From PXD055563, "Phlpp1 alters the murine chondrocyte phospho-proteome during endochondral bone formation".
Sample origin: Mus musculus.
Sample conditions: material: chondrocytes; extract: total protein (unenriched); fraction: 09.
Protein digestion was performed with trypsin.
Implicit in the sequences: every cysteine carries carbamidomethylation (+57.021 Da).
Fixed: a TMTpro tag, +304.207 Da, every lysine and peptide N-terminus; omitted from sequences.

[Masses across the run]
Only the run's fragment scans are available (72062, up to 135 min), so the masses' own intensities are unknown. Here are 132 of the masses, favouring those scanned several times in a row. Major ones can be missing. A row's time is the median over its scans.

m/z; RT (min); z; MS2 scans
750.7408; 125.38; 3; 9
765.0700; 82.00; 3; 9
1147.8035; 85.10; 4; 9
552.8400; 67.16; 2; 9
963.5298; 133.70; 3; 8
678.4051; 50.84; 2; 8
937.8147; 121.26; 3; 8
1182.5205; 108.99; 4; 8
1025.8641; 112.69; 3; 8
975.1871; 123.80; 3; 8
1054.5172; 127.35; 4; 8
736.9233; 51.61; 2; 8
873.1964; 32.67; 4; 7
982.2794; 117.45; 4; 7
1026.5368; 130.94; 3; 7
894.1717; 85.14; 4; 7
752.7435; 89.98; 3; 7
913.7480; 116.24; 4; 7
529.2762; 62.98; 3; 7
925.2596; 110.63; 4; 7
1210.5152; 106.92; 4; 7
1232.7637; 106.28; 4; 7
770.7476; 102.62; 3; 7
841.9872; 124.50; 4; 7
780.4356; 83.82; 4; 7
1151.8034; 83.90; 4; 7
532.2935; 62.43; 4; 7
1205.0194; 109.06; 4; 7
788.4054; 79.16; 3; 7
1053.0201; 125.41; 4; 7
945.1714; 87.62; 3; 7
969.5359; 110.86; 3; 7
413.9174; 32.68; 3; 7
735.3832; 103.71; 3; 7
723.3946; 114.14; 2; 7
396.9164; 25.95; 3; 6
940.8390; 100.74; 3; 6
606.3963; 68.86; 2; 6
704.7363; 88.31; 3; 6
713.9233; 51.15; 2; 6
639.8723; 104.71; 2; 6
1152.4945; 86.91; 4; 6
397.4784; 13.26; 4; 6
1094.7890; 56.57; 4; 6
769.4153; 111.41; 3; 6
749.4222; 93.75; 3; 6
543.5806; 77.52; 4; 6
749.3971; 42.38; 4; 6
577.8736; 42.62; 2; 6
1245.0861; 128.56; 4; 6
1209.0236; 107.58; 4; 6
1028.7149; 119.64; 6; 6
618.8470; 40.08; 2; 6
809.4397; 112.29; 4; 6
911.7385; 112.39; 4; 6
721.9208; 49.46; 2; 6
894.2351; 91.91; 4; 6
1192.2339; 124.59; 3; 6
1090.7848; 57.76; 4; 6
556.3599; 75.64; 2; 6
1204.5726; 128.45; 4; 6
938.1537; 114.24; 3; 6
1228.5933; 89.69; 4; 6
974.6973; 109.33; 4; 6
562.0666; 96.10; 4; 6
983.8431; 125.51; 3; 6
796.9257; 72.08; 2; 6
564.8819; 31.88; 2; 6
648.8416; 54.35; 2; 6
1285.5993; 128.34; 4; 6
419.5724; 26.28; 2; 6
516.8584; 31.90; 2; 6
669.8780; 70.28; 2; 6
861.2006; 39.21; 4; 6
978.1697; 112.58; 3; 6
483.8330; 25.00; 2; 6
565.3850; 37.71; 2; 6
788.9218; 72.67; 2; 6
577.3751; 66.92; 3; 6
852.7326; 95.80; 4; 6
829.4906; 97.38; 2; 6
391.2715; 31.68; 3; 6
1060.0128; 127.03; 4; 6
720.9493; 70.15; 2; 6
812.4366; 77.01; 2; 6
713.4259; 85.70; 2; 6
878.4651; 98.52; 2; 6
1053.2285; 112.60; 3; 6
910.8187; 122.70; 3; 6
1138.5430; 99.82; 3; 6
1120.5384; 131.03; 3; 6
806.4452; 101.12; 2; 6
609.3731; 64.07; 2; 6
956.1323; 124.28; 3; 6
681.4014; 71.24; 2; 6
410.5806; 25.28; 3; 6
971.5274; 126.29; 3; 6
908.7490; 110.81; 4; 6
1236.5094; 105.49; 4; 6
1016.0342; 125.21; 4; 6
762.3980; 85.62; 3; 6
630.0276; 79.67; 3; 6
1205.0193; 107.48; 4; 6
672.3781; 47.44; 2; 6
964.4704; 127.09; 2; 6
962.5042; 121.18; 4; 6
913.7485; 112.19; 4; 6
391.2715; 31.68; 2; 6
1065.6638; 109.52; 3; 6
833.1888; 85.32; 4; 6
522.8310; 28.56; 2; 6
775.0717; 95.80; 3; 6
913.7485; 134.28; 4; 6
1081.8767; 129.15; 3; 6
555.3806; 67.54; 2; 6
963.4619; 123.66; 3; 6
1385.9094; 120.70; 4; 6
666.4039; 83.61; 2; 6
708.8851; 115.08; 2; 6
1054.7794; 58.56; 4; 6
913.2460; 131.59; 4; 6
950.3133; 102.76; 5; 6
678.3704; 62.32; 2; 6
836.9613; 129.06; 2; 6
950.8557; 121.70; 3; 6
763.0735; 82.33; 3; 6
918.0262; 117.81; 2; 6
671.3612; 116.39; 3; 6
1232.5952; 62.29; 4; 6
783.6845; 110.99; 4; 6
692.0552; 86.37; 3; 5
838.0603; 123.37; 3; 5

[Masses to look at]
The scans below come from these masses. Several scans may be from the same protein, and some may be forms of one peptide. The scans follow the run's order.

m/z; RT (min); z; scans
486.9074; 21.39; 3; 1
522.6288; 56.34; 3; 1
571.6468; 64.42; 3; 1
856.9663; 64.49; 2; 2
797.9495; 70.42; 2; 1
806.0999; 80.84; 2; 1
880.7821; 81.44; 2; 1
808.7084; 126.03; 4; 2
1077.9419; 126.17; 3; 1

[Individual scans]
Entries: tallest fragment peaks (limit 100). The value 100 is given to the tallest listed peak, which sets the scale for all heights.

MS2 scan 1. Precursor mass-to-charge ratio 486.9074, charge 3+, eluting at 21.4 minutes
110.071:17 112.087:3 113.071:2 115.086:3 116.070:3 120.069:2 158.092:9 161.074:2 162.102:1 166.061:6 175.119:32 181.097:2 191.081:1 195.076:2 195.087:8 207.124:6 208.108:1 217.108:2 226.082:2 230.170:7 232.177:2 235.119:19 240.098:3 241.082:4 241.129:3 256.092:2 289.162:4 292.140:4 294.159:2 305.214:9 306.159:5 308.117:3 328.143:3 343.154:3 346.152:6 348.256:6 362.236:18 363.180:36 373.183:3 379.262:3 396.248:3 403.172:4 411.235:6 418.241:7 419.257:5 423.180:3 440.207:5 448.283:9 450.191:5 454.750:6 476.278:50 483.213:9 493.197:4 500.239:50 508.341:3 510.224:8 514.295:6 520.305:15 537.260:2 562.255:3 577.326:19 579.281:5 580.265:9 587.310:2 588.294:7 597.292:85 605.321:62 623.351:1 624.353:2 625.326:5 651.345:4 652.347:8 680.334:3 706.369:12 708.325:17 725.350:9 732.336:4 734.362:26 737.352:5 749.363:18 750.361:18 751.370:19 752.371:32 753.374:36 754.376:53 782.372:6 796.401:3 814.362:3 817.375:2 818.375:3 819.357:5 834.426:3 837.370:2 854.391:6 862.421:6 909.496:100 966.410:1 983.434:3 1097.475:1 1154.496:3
Possible identities:
- GNEEQPHGMR [firm, 99%]
Source protein: Low-density lipoprotein receptor (Ldlr, P35951)
Ion assignments:
- 597.292: y5
- 605.321: b3
- 500.239: y4
- 476.278: b2
- 363.180: y3
- 175.119: y1
- 734.362: b4
- 577.326: a3
- 235.119: PH internal
- 362.236: b1
- 110.071: Imm-H
- 708.325: y6-NH3
- 706.369: a4
- 580.265: y5-NH3
- 483.213: y4-NH3
- 158.092: y1-NH3
- 725.350: y6
- 305.214: tag ion
- 448.283: a2
- 195.087: HG internal
- 588.294: b3-NH3
- 862.421: b5
- 207.124: PH-CO internal
- 346.152: y3-NH3
- 854.391: y7
- 306.159: y2
- 292.140: PHG internal
- 423.180: PHGM internal
- 112.087: Imm-R-NH3
- 834.426: a5
- 983.434: y8
- 837.370: y7-NH3
- 587.310: b3-H2O
- 1097.475: y9
- 966.410: y8-NH3

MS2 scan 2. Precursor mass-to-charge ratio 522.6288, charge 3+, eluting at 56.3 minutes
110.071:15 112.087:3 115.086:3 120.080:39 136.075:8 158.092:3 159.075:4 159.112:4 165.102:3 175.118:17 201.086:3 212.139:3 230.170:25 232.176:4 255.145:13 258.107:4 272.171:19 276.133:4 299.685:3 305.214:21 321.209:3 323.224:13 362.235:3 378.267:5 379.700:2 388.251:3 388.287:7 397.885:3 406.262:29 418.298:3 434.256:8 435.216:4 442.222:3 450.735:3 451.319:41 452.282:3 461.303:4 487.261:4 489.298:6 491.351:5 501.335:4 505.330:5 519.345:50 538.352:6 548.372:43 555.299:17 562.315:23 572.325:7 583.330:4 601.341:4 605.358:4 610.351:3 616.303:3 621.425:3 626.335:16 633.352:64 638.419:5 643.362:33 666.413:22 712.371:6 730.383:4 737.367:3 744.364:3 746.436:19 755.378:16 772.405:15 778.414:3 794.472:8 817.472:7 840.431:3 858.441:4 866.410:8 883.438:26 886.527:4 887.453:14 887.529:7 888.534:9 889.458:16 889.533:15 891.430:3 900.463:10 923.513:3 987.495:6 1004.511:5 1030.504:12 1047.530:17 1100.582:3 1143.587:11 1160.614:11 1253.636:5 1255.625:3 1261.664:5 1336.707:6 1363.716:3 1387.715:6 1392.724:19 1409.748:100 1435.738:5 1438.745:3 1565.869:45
Possible identities:
- TLFQEAGSRPR [firm, 99%]
Source protein: Low-density lipoprotein receptor (Ldlr, P35951)
Ion assignments:
- 519.345: b2
- 1565.869: p
- 120.080: Imm-F
- 643.362: y6
- 406.262: b1
- 883.438: y8-NH3
- 666.413: b3
- 305.214: tag ion
- 272.171: y2
- 1047.530: y9
- 555.299: y5-NH3
- 175.118: y1
- 755.378: y7-NH3
- 626.335: y6-NH3
- 772.405: y7
- 255.145: y2-NH3
- 1030.504: y9-NH3
- 1143.587: y10-NH3
- 1160.614: y10
- 900.463: y8
- 794.472: b4
- 572.325: y5
- 378.267: a1
- 638.419: a3
- 491.351: a2
- 501.335: b2-H2O
- 258.107: EAG internal
- 442.222: y8-NH3²⁺
- 450.735: y8²⁺
- 923.513: b5
- 112.087: Imm-R-NH3
- 158.092: y1-NH3

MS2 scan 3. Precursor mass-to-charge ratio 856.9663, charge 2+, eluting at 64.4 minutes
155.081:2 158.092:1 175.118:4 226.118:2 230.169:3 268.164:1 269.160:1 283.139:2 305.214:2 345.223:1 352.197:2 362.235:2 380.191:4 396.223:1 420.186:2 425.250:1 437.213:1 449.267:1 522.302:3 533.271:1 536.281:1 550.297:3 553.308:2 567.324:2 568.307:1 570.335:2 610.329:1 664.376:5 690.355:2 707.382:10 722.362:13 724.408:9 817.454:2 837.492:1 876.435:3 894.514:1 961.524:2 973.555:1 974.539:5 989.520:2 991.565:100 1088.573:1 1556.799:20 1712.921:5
Possible identities:
- GSTGDPGLPGPQGLR [firm, 99%]
Source protein: Collagen, type IX, alpha 3 (Col9a3, A2ACT7)
Ion assignments:
- 991.565: y10
- 722.362: b5
- 707.382: y7-NH3
- 724.408: y7
- 1712.921: p
- 974.539: y10-NH3
- 175.118: y1
- 380.191: PGPQ internal
- 876.435: b7
- 550.297: PGPQGL internal
- 226.118: PQ internal
- 553.308: y5-NH3
- 570.335: y5
- 989.520: b8
- 362.235: b1
- 961.524: a8
- 155.081: PG internal
- 283.139: GPQ internal
- 305.214: tag ion
- 437.213: PGPQG internal
- 610.329: y6-NH3
- 1088.573: y11-H2O
- 449.267: b2
- 396.223: PQGL internal
- 345.223: y3
- 837.492: y8
- 268.164: PGL internal
- 894.514: y9
- 158.092: y1-NH3

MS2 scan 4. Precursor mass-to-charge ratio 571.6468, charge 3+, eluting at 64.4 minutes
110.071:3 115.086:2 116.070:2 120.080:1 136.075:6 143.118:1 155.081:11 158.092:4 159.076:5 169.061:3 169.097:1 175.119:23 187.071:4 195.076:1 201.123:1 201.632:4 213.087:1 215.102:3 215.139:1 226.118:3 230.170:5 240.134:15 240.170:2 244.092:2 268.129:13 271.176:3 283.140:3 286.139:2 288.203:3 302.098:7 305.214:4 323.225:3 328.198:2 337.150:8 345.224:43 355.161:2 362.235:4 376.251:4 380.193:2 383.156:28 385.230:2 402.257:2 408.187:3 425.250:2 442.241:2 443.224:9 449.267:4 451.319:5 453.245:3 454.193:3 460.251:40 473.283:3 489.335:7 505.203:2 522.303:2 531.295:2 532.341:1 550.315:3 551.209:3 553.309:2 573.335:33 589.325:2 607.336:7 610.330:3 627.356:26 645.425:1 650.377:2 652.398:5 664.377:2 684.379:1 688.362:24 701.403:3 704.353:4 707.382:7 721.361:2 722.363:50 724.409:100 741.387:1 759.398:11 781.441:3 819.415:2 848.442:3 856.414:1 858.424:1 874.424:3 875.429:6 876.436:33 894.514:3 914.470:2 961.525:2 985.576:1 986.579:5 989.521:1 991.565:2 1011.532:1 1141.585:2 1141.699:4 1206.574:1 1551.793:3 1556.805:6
Same neutral mass as scan 3, at another charge and at about the same time. The peaks in common include that scan's b5, b7, b8, y1, y3, y7, y9 and y10.
Possible identities:
- GSTGDPGLPGPQGLR [firm, 99%]
Source protein: Collagen, type IX, alpha 3 (Col9a3, A2ACT7)
Ion assignments:
- 724.409: y7
- 722.363: b5
- 345.224: y3
- 876.436: b7
- 627.356: y6
- 175.119: y1
- 155.081: PG internal
- 707.382: y7-NH3
- 607.336: b4
- 159.076: TG internal
- 158.092: y1-NH3
- 305.214: tag ion
- 704.353: b5-H2O
- 449.267: b2
- 362.235: b1
- 473.283: y4
- 894.514: y9
- 226.118: PQ internal
- 848.442: a7
- 288.203: y2
- 610.330: y6-NH3
- 271.176: y2-NH3
- 550.315: b3
- 283.140: GPQ internal
- 328.198: y3-NH3
- 961.525: a8
- 380.193: PGPQ internal
- 991.565: y10
- 819.415: b6
- 589.325: b4-H2O
- 553.309: y5-NH3
- 989.521: b8
- 858.424: b7-H2O
- 213.087: DP internal

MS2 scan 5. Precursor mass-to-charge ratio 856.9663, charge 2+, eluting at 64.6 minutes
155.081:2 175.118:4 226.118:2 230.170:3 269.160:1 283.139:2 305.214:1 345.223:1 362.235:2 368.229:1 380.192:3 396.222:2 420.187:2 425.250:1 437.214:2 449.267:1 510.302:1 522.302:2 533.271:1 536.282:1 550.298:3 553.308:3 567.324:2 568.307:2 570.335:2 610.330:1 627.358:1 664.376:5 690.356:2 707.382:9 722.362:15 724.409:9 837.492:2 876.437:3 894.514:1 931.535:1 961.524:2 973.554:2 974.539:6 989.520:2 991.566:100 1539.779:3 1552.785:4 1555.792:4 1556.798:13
Same precursor as scan 3 and at about the same time. The peaks in common include scan 3's b8, y1, y3, y5, y7, y8, y9 and y10.
Possible identities:
- GSTGDPGLPGPQGLR [firm, 99%]
Source protein: Collagen, type IX, alpha 3 (Col9a3, A2ACT7)
Ion assignments:
- 991.566: y10
- 722.362: b5
- 707.382: y7-NH3
- 724.409: y7
- 974.539: y10-NH3
- 175.118: y1
- 550.298: PGPQGL internal
- 380.192: PGPQ internal
- 876.437: b7
- 553.308: y5-NH3
- 362.235: b1
- 226.118: PQ internal
- 961.524: a8
- 396.222: PQGL internal
- 570.335: y5
- 155.081: PG internal
- 437.214: PGPQG internal
- 837.492: y8
- 989.520: b8
- 283.139: GPQ internal
- 305.214: tag ion
- 894.514: y9
- 449.267: b2
- 610.330: y6-NH3
- 627.358: y6
- 345.223: y3

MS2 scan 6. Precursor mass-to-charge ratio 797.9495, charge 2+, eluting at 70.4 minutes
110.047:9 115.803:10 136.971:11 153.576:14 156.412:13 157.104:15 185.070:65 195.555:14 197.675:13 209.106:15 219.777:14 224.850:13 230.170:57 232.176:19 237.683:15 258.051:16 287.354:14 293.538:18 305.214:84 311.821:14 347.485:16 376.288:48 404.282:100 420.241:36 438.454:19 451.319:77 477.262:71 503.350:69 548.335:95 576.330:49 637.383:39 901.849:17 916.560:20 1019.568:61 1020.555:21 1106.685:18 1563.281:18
Possible identities:
- DGVPGLDGEK [fair, 70%]
- another sequence or form [speculative, 30%]
Source protein: Collagen, type IX, alpha 3 (Col9a3, A2ACT7), if the peptide is right
Ion assignments:
- 548.335: a3
- 305.214: tag ion
- 451.319: y1
- 477.262: b2
- 1019.568: y7
- 576.330: b3
- 637.383: y3
- 420.241: b1

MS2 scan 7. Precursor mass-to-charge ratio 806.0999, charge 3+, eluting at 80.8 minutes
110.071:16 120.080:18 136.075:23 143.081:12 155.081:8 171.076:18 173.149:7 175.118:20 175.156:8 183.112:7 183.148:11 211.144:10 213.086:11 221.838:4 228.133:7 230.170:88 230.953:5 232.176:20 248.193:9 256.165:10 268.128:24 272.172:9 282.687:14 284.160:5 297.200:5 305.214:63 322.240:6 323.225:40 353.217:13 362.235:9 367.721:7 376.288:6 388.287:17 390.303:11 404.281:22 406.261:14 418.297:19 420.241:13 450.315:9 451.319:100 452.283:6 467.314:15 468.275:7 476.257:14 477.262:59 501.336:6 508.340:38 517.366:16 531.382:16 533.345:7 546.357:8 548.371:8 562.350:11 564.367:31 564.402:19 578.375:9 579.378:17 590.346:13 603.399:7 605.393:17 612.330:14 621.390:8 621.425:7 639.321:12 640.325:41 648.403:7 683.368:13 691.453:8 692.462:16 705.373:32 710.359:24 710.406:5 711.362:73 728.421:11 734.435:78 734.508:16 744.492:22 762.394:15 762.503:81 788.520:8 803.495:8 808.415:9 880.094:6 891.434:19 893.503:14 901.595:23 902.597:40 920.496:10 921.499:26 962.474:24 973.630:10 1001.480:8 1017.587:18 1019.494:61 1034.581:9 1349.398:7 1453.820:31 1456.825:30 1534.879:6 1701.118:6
Possible identities:
- DGIDGEAGPP[+15.9949]GLP[+15.9949]GLP[+15.9949]GP[+15.9949]K [fair, 70%]
- another sequence or form [speculative, 30%]
Source protein: Collagen, type IX, alpha 3 (Col9a3, A2ACT7), if the peptide is right
Ion assignments:
- 451.319: y1
- 734.435: y4
- 305.214: tag ion
- 1019.494: b8
- 477.262: b2
- 705.373: b4
- 564.367: y2
- 962.474: b7
- 268.128: GPP[+15.9949] internal
- 891.434: b6
- 1017.587: y7
- 762.394: b5
- 282.687: y2²⁺
- 420.241: b1
- 590.346: b3
- 562.350: a3
- 1001.480: b8-H2O
- 621.390: y3
- 546.357: y2-H2O
- 367.721: y4²⁺
- 284.160: P[+15.9949]GL internal

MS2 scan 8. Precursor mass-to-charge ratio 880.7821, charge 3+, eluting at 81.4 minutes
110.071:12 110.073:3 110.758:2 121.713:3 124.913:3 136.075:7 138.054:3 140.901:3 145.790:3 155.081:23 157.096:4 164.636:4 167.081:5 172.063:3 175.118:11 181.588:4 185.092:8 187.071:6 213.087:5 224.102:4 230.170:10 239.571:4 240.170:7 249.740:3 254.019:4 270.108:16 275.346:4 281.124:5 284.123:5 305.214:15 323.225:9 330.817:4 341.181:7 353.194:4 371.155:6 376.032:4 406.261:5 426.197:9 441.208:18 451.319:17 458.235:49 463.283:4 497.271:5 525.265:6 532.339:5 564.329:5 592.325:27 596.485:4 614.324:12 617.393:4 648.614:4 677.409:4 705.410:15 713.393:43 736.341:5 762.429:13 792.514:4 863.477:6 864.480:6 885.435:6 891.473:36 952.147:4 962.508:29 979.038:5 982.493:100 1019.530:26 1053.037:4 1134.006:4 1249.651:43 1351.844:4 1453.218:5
Possible identities:
- TGELGEAGPSGEPGIPGDVGVPGER isolated at M+2 [firm, 99%]
Source protein: Collagen, type IX, alpha 3 (Col9a3, A2ACT7)
Ion assignments:
- 982.493: y10
- 458.235: y4
- 713.393: y7
- 1249.651: y13
- 891.473: b6
- 962.508: b7
- 592.325: b3
- 1019.530: b8
- 155.081: GP internal
- 441.208: y4-NH3
- 270.108: PGD internal
- 305.214: tag ion
- 705.410: b4
- 762.429: b5
- 614.324: y6
- 175.118: y1
- 426.197: PGDVG internal
- 185.092: PS internal
- 371.155: PSGE internal
- 885.435: y9
- 864.480: a6 M+1
- 525.265: PGDVGV internal
- 187.071: GE internal
- 863.477: a6
- 406.261: b1
- 167.081: PS-H2O internal
- 284.123: GEP internal
- 564.329: a3
- 463.283: b2
- 157.096: VG internal

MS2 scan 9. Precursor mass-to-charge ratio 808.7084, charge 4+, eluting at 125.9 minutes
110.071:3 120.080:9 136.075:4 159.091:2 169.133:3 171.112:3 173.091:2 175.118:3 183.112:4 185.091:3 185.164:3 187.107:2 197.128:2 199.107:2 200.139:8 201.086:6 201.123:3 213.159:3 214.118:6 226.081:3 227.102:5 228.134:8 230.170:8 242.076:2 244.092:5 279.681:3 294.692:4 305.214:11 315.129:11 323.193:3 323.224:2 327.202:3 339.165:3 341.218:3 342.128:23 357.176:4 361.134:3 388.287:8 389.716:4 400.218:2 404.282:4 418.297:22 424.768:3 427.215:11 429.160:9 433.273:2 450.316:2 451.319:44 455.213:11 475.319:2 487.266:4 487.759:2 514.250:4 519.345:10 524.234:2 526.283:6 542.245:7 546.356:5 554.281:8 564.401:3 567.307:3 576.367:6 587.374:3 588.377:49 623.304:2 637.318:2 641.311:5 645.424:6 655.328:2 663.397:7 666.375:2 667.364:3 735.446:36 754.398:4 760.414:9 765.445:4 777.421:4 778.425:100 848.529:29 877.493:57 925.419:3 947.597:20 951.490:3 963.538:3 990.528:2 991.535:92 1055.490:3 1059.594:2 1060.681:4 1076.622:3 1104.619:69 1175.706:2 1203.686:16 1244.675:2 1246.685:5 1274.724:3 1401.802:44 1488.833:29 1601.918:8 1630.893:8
Possible identities:
- LTGSDVNLVAENLLSPEDIVLFHK [firm, 99%]
Source protein: Low-density lipoprotein receptor (Ldlr, P35951)
Ion assignments:
- 778.425: b5
- 991.535: b7
- 1104.619: b8
- 877.493: b6
- 588.377: y2
- 451.319: y1
- 1401.802: y9
- 735.446: y3
- 1488.833: y10
- 848.529: y4
- 342.128: PED internal
- 418.297: b1
- 947.597: y5
- 1203.686: b9
- 315.129: AEN internal
- 427.215: LSPE internal
- 305.214: tag ion
- 455.213: PEDI internal
- 519.345: b2
- 760.414: b5-H2O
- 429.160: SPED internal
- 120.080: Imm-F
- 200.139: NL-CO internal
- 228.134: NL internal
- 1601.918: y11
- 554.281: PEDIV internal
- 1630.893: b13
- 663.397: b4
- 201.086: AE internal
- 576.367: b3
- 214.118: VN internal
- 244.092: EN internal
- 227.102: PE internal
- 357.176: ENL internal
- 294.692: y2²⁺
- 1060.681: y6
- 183.112: LS-H2O internal
- 226.081: EN-H2O internal
- 201.123: LS internal
- 341.218: NLL internal
- 110.071: Imm-H
- 171.112: VA internal
- 327.202: VNL internal
- 361.134: TGSD internal
- 424.768: y4²⁺
- 185.164: LV-CO internal
- 963.538: a7
- 1076.622: a8
- 213.159: LV internal
- 1274.724: b10
- 339.165: ENL-H2O internal
- 185.091: SP internal
- 667.364: PEDIVL internal
- 173.091: AE-CO internal
- 199.107: PE-CO internal
- 1175.706: y7

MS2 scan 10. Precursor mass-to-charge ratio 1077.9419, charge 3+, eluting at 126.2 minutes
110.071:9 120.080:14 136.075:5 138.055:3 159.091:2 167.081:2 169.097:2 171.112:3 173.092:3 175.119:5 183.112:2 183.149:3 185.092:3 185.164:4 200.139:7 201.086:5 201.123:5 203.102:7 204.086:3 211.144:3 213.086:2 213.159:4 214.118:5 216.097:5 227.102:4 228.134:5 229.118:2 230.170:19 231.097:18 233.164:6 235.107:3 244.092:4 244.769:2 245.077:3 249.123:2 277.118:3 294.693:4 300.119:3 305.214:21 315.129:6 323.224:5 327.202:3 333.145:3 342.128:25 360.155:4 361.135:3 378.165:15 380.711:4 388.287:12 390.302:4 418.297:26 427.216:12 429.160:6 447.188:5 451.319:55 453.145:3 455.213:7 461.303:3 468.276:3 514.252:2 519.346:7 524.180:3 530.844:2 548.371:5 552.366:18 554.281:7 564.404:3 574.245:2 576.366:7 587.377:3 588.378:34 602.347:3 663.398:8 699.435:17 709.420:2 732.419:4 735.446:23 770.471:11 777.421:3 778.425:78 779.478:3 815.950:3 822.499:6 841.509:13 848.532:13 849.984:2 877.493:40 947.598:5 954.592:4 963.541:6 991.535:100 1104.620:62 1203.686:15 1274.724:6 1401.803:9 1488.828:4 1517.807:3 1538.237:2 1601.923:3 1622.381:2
Same neutral mass as scan 9, in a different charge state and at about the same time. The peaks in common include that scan's y2, y2²⁺, y3, y4, y5, y9, y10 and y11.
Possible identities:
- LTGSDVNLVAENLLSPEDIVLFHK [firm, 99%]
Source protein: Low-density lipoprotein receptor (Ldlr, P35951)
Ion assignments:
- 991.535: b7
- 778.425: b5
- 1104.620: b8
- 451.319: y1
- 877.493: b6
- 588.378: y2
- 418.297: b1
- 342.128: PED internal
- 735.446: y3
- 305.214: tag ion
- 1203.686: b9
- 120.080: Imm-F
- 848.532: y4
- 427.216: LSPE internal
- 1401.803: y9
- 110.071: Imm-H
- 663.398: b4
- 455.213: PEDI internal
- 200.139: NL-CO internal
- 519.346: b2
- 576.366: b3
- 554.281: PEDIV internal
- 315.129: AEN internal
- 1274.724: b10
- 963.541: a7
- 429.160: SPED internal
- 201.123: LS internal
- 214.118: VN internal
- 201.086: AE internal
- 548.371: a3
- 216.097: EN-CO internal
- 228.134: NL internal
- 947.598: y5
- 227.102: PE internal
- 185.164: LV-CO internal
- 244.092: EN internal
- 213.159: LV internal
- 1488.828: y10
- 294.693: y2²⁺
- 390.302: a1
- 173.092: AE-CO internal
- 171.112: VA internal
- 327.202: VNL internal
- 245.077: ED internal
- 361.135: TGSD internal
- 1601.923: y11
- 1517.807: b12
- 185.092: SP internal
- 183.112: LS-H2O internal
- 167.081: SP-H2O internal
- 229.118: DI internal
- 530.844: y6²⁺

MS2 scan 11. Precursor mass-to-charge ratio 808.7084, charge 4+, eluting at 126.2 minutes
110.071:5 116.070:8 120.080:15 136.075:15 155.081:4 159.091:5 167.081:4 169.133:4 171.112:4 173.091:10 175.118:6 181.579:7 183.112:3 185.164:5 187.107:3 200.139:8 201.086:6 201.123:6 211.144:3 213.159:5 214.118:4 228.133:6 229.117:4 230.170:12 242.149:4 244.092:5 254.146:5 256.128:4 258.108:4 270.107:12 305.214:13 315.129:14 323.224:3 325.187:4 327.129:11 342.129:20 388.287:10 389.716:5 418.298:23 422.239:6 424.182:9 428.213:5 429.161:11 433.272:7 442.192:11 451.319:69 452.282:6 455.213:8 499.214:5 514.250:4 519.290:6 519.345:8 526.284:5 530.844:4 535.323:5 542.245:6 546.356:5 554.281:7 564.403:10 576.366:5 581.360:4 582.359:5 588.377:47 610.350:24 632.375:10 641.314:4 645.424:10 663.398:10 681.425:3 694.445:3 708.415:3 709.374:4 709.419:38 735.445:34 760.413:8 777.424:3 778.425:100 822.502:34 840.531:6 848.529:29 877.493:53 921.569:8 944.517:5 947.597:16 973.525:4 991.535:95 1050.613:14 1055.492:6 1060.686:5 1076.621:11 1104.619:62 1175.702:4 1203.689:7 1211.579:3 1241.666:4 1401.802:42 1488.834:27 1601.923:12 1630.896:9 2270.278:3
Same precursor as scan 9 and at about the same time. Recurring here: scan 9's y3, y4, y5, y6, y7, y9, y10 and y11.
Possible identities:
- LTGSDVNLVAENLLSPEDIVLFHK [firm, 99%]
Source protein: Low-density lipoprotein receptor (Ldlr, P35951)
Ion assignments:
- 778.425: b5
- 991.535: b7
- 451.319: y1
- 1104.619: b8
- 877.493: b6
- 588.377: y2
- 1401.802: y9
- 735.445: y3
- 848.529: y4
- 1488.834: y10
- 610.350: y13³⁺
- 418.298: b1
- 342.129: PED internal
- 947.597: y5
- 120.080: Imm-F
- 315.129: AEN internal
- 305.214: tag ion
- 1601.923: y11
- 429.161: SPED internal
- 1076.621: a8
- 173.091: AE-CO internal
- 663.398: b4
- 1630.896: b13
- 200.139: NL-CO internal
- 455.213: PEDI internal
- 519.345: b2
- 760.413: b5-H2O
- 1203.689: b9
- 554.281: PEDIV internal
- 228.133: NL internal
- 201.086: AE internal
- 201.123: LS internal
- 110.071: Imm-H
- 213.159: LV internal
- 1060.686: y6
- 428.213: AENL internal
- 185.164: LV-CO internal
- 576.366: b3
- 244.092: EN internal
- 214.118: VN internal
- 973.525: b7-H2O
- 171.112: VA internal
- 530.844: y6²⁺
- 229.117: DI internal
- 1175.702: y7
- 183.112: LS-H2O internal

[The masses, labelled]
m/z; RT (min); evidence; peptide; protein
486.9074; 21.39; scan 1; GNEEQPHGMR; Ldlr
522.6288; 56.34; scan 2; TLFQEAGSRPR; Ldlr
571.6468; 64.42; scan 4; GSTGDPGLPGPQGLR; Col9a3
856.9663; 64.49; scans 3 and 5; GSTGDPGLPGPQGLR; Col9a3
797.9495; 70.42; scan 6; DGVPGLDGEK (uncertain); Col9a3, if the peptide is right
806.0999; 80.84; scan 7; DGIDGEAGPP[+15.9949]GLP[+15.9949]GLP[+15.9949]GP[+15.9949]K (uncertain); Col9a3, if the peptide is right
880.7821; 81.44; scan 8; TGELGEAGPSGEPGIPGDVGVPGER isolated at M+2; Col9a3
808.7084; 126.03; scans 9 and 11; LTGSDVNLVAENLLSPEDIVLFHK; Ldlr
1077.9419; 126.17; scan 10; LTGSDVNLVAENLLSPEDIVLFHK; Ldlr

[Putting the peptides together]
- Scans 1, 2, 9, 10 and 11: 3 peptides of Low-density lipoprotein receptor (Ldlr, P35951). These scans cover residues 510-520, 634-657 and 781-790 of its 862 residues.
- Scans 3, 4, 5 and 8: 2 peptides of Collagen, type IX, alpha 3 (Col9a3, A2ACT7). These scans cover residues 350-374 and 405-419 of its 680 residues. Scans 6 and 7 may belong here too.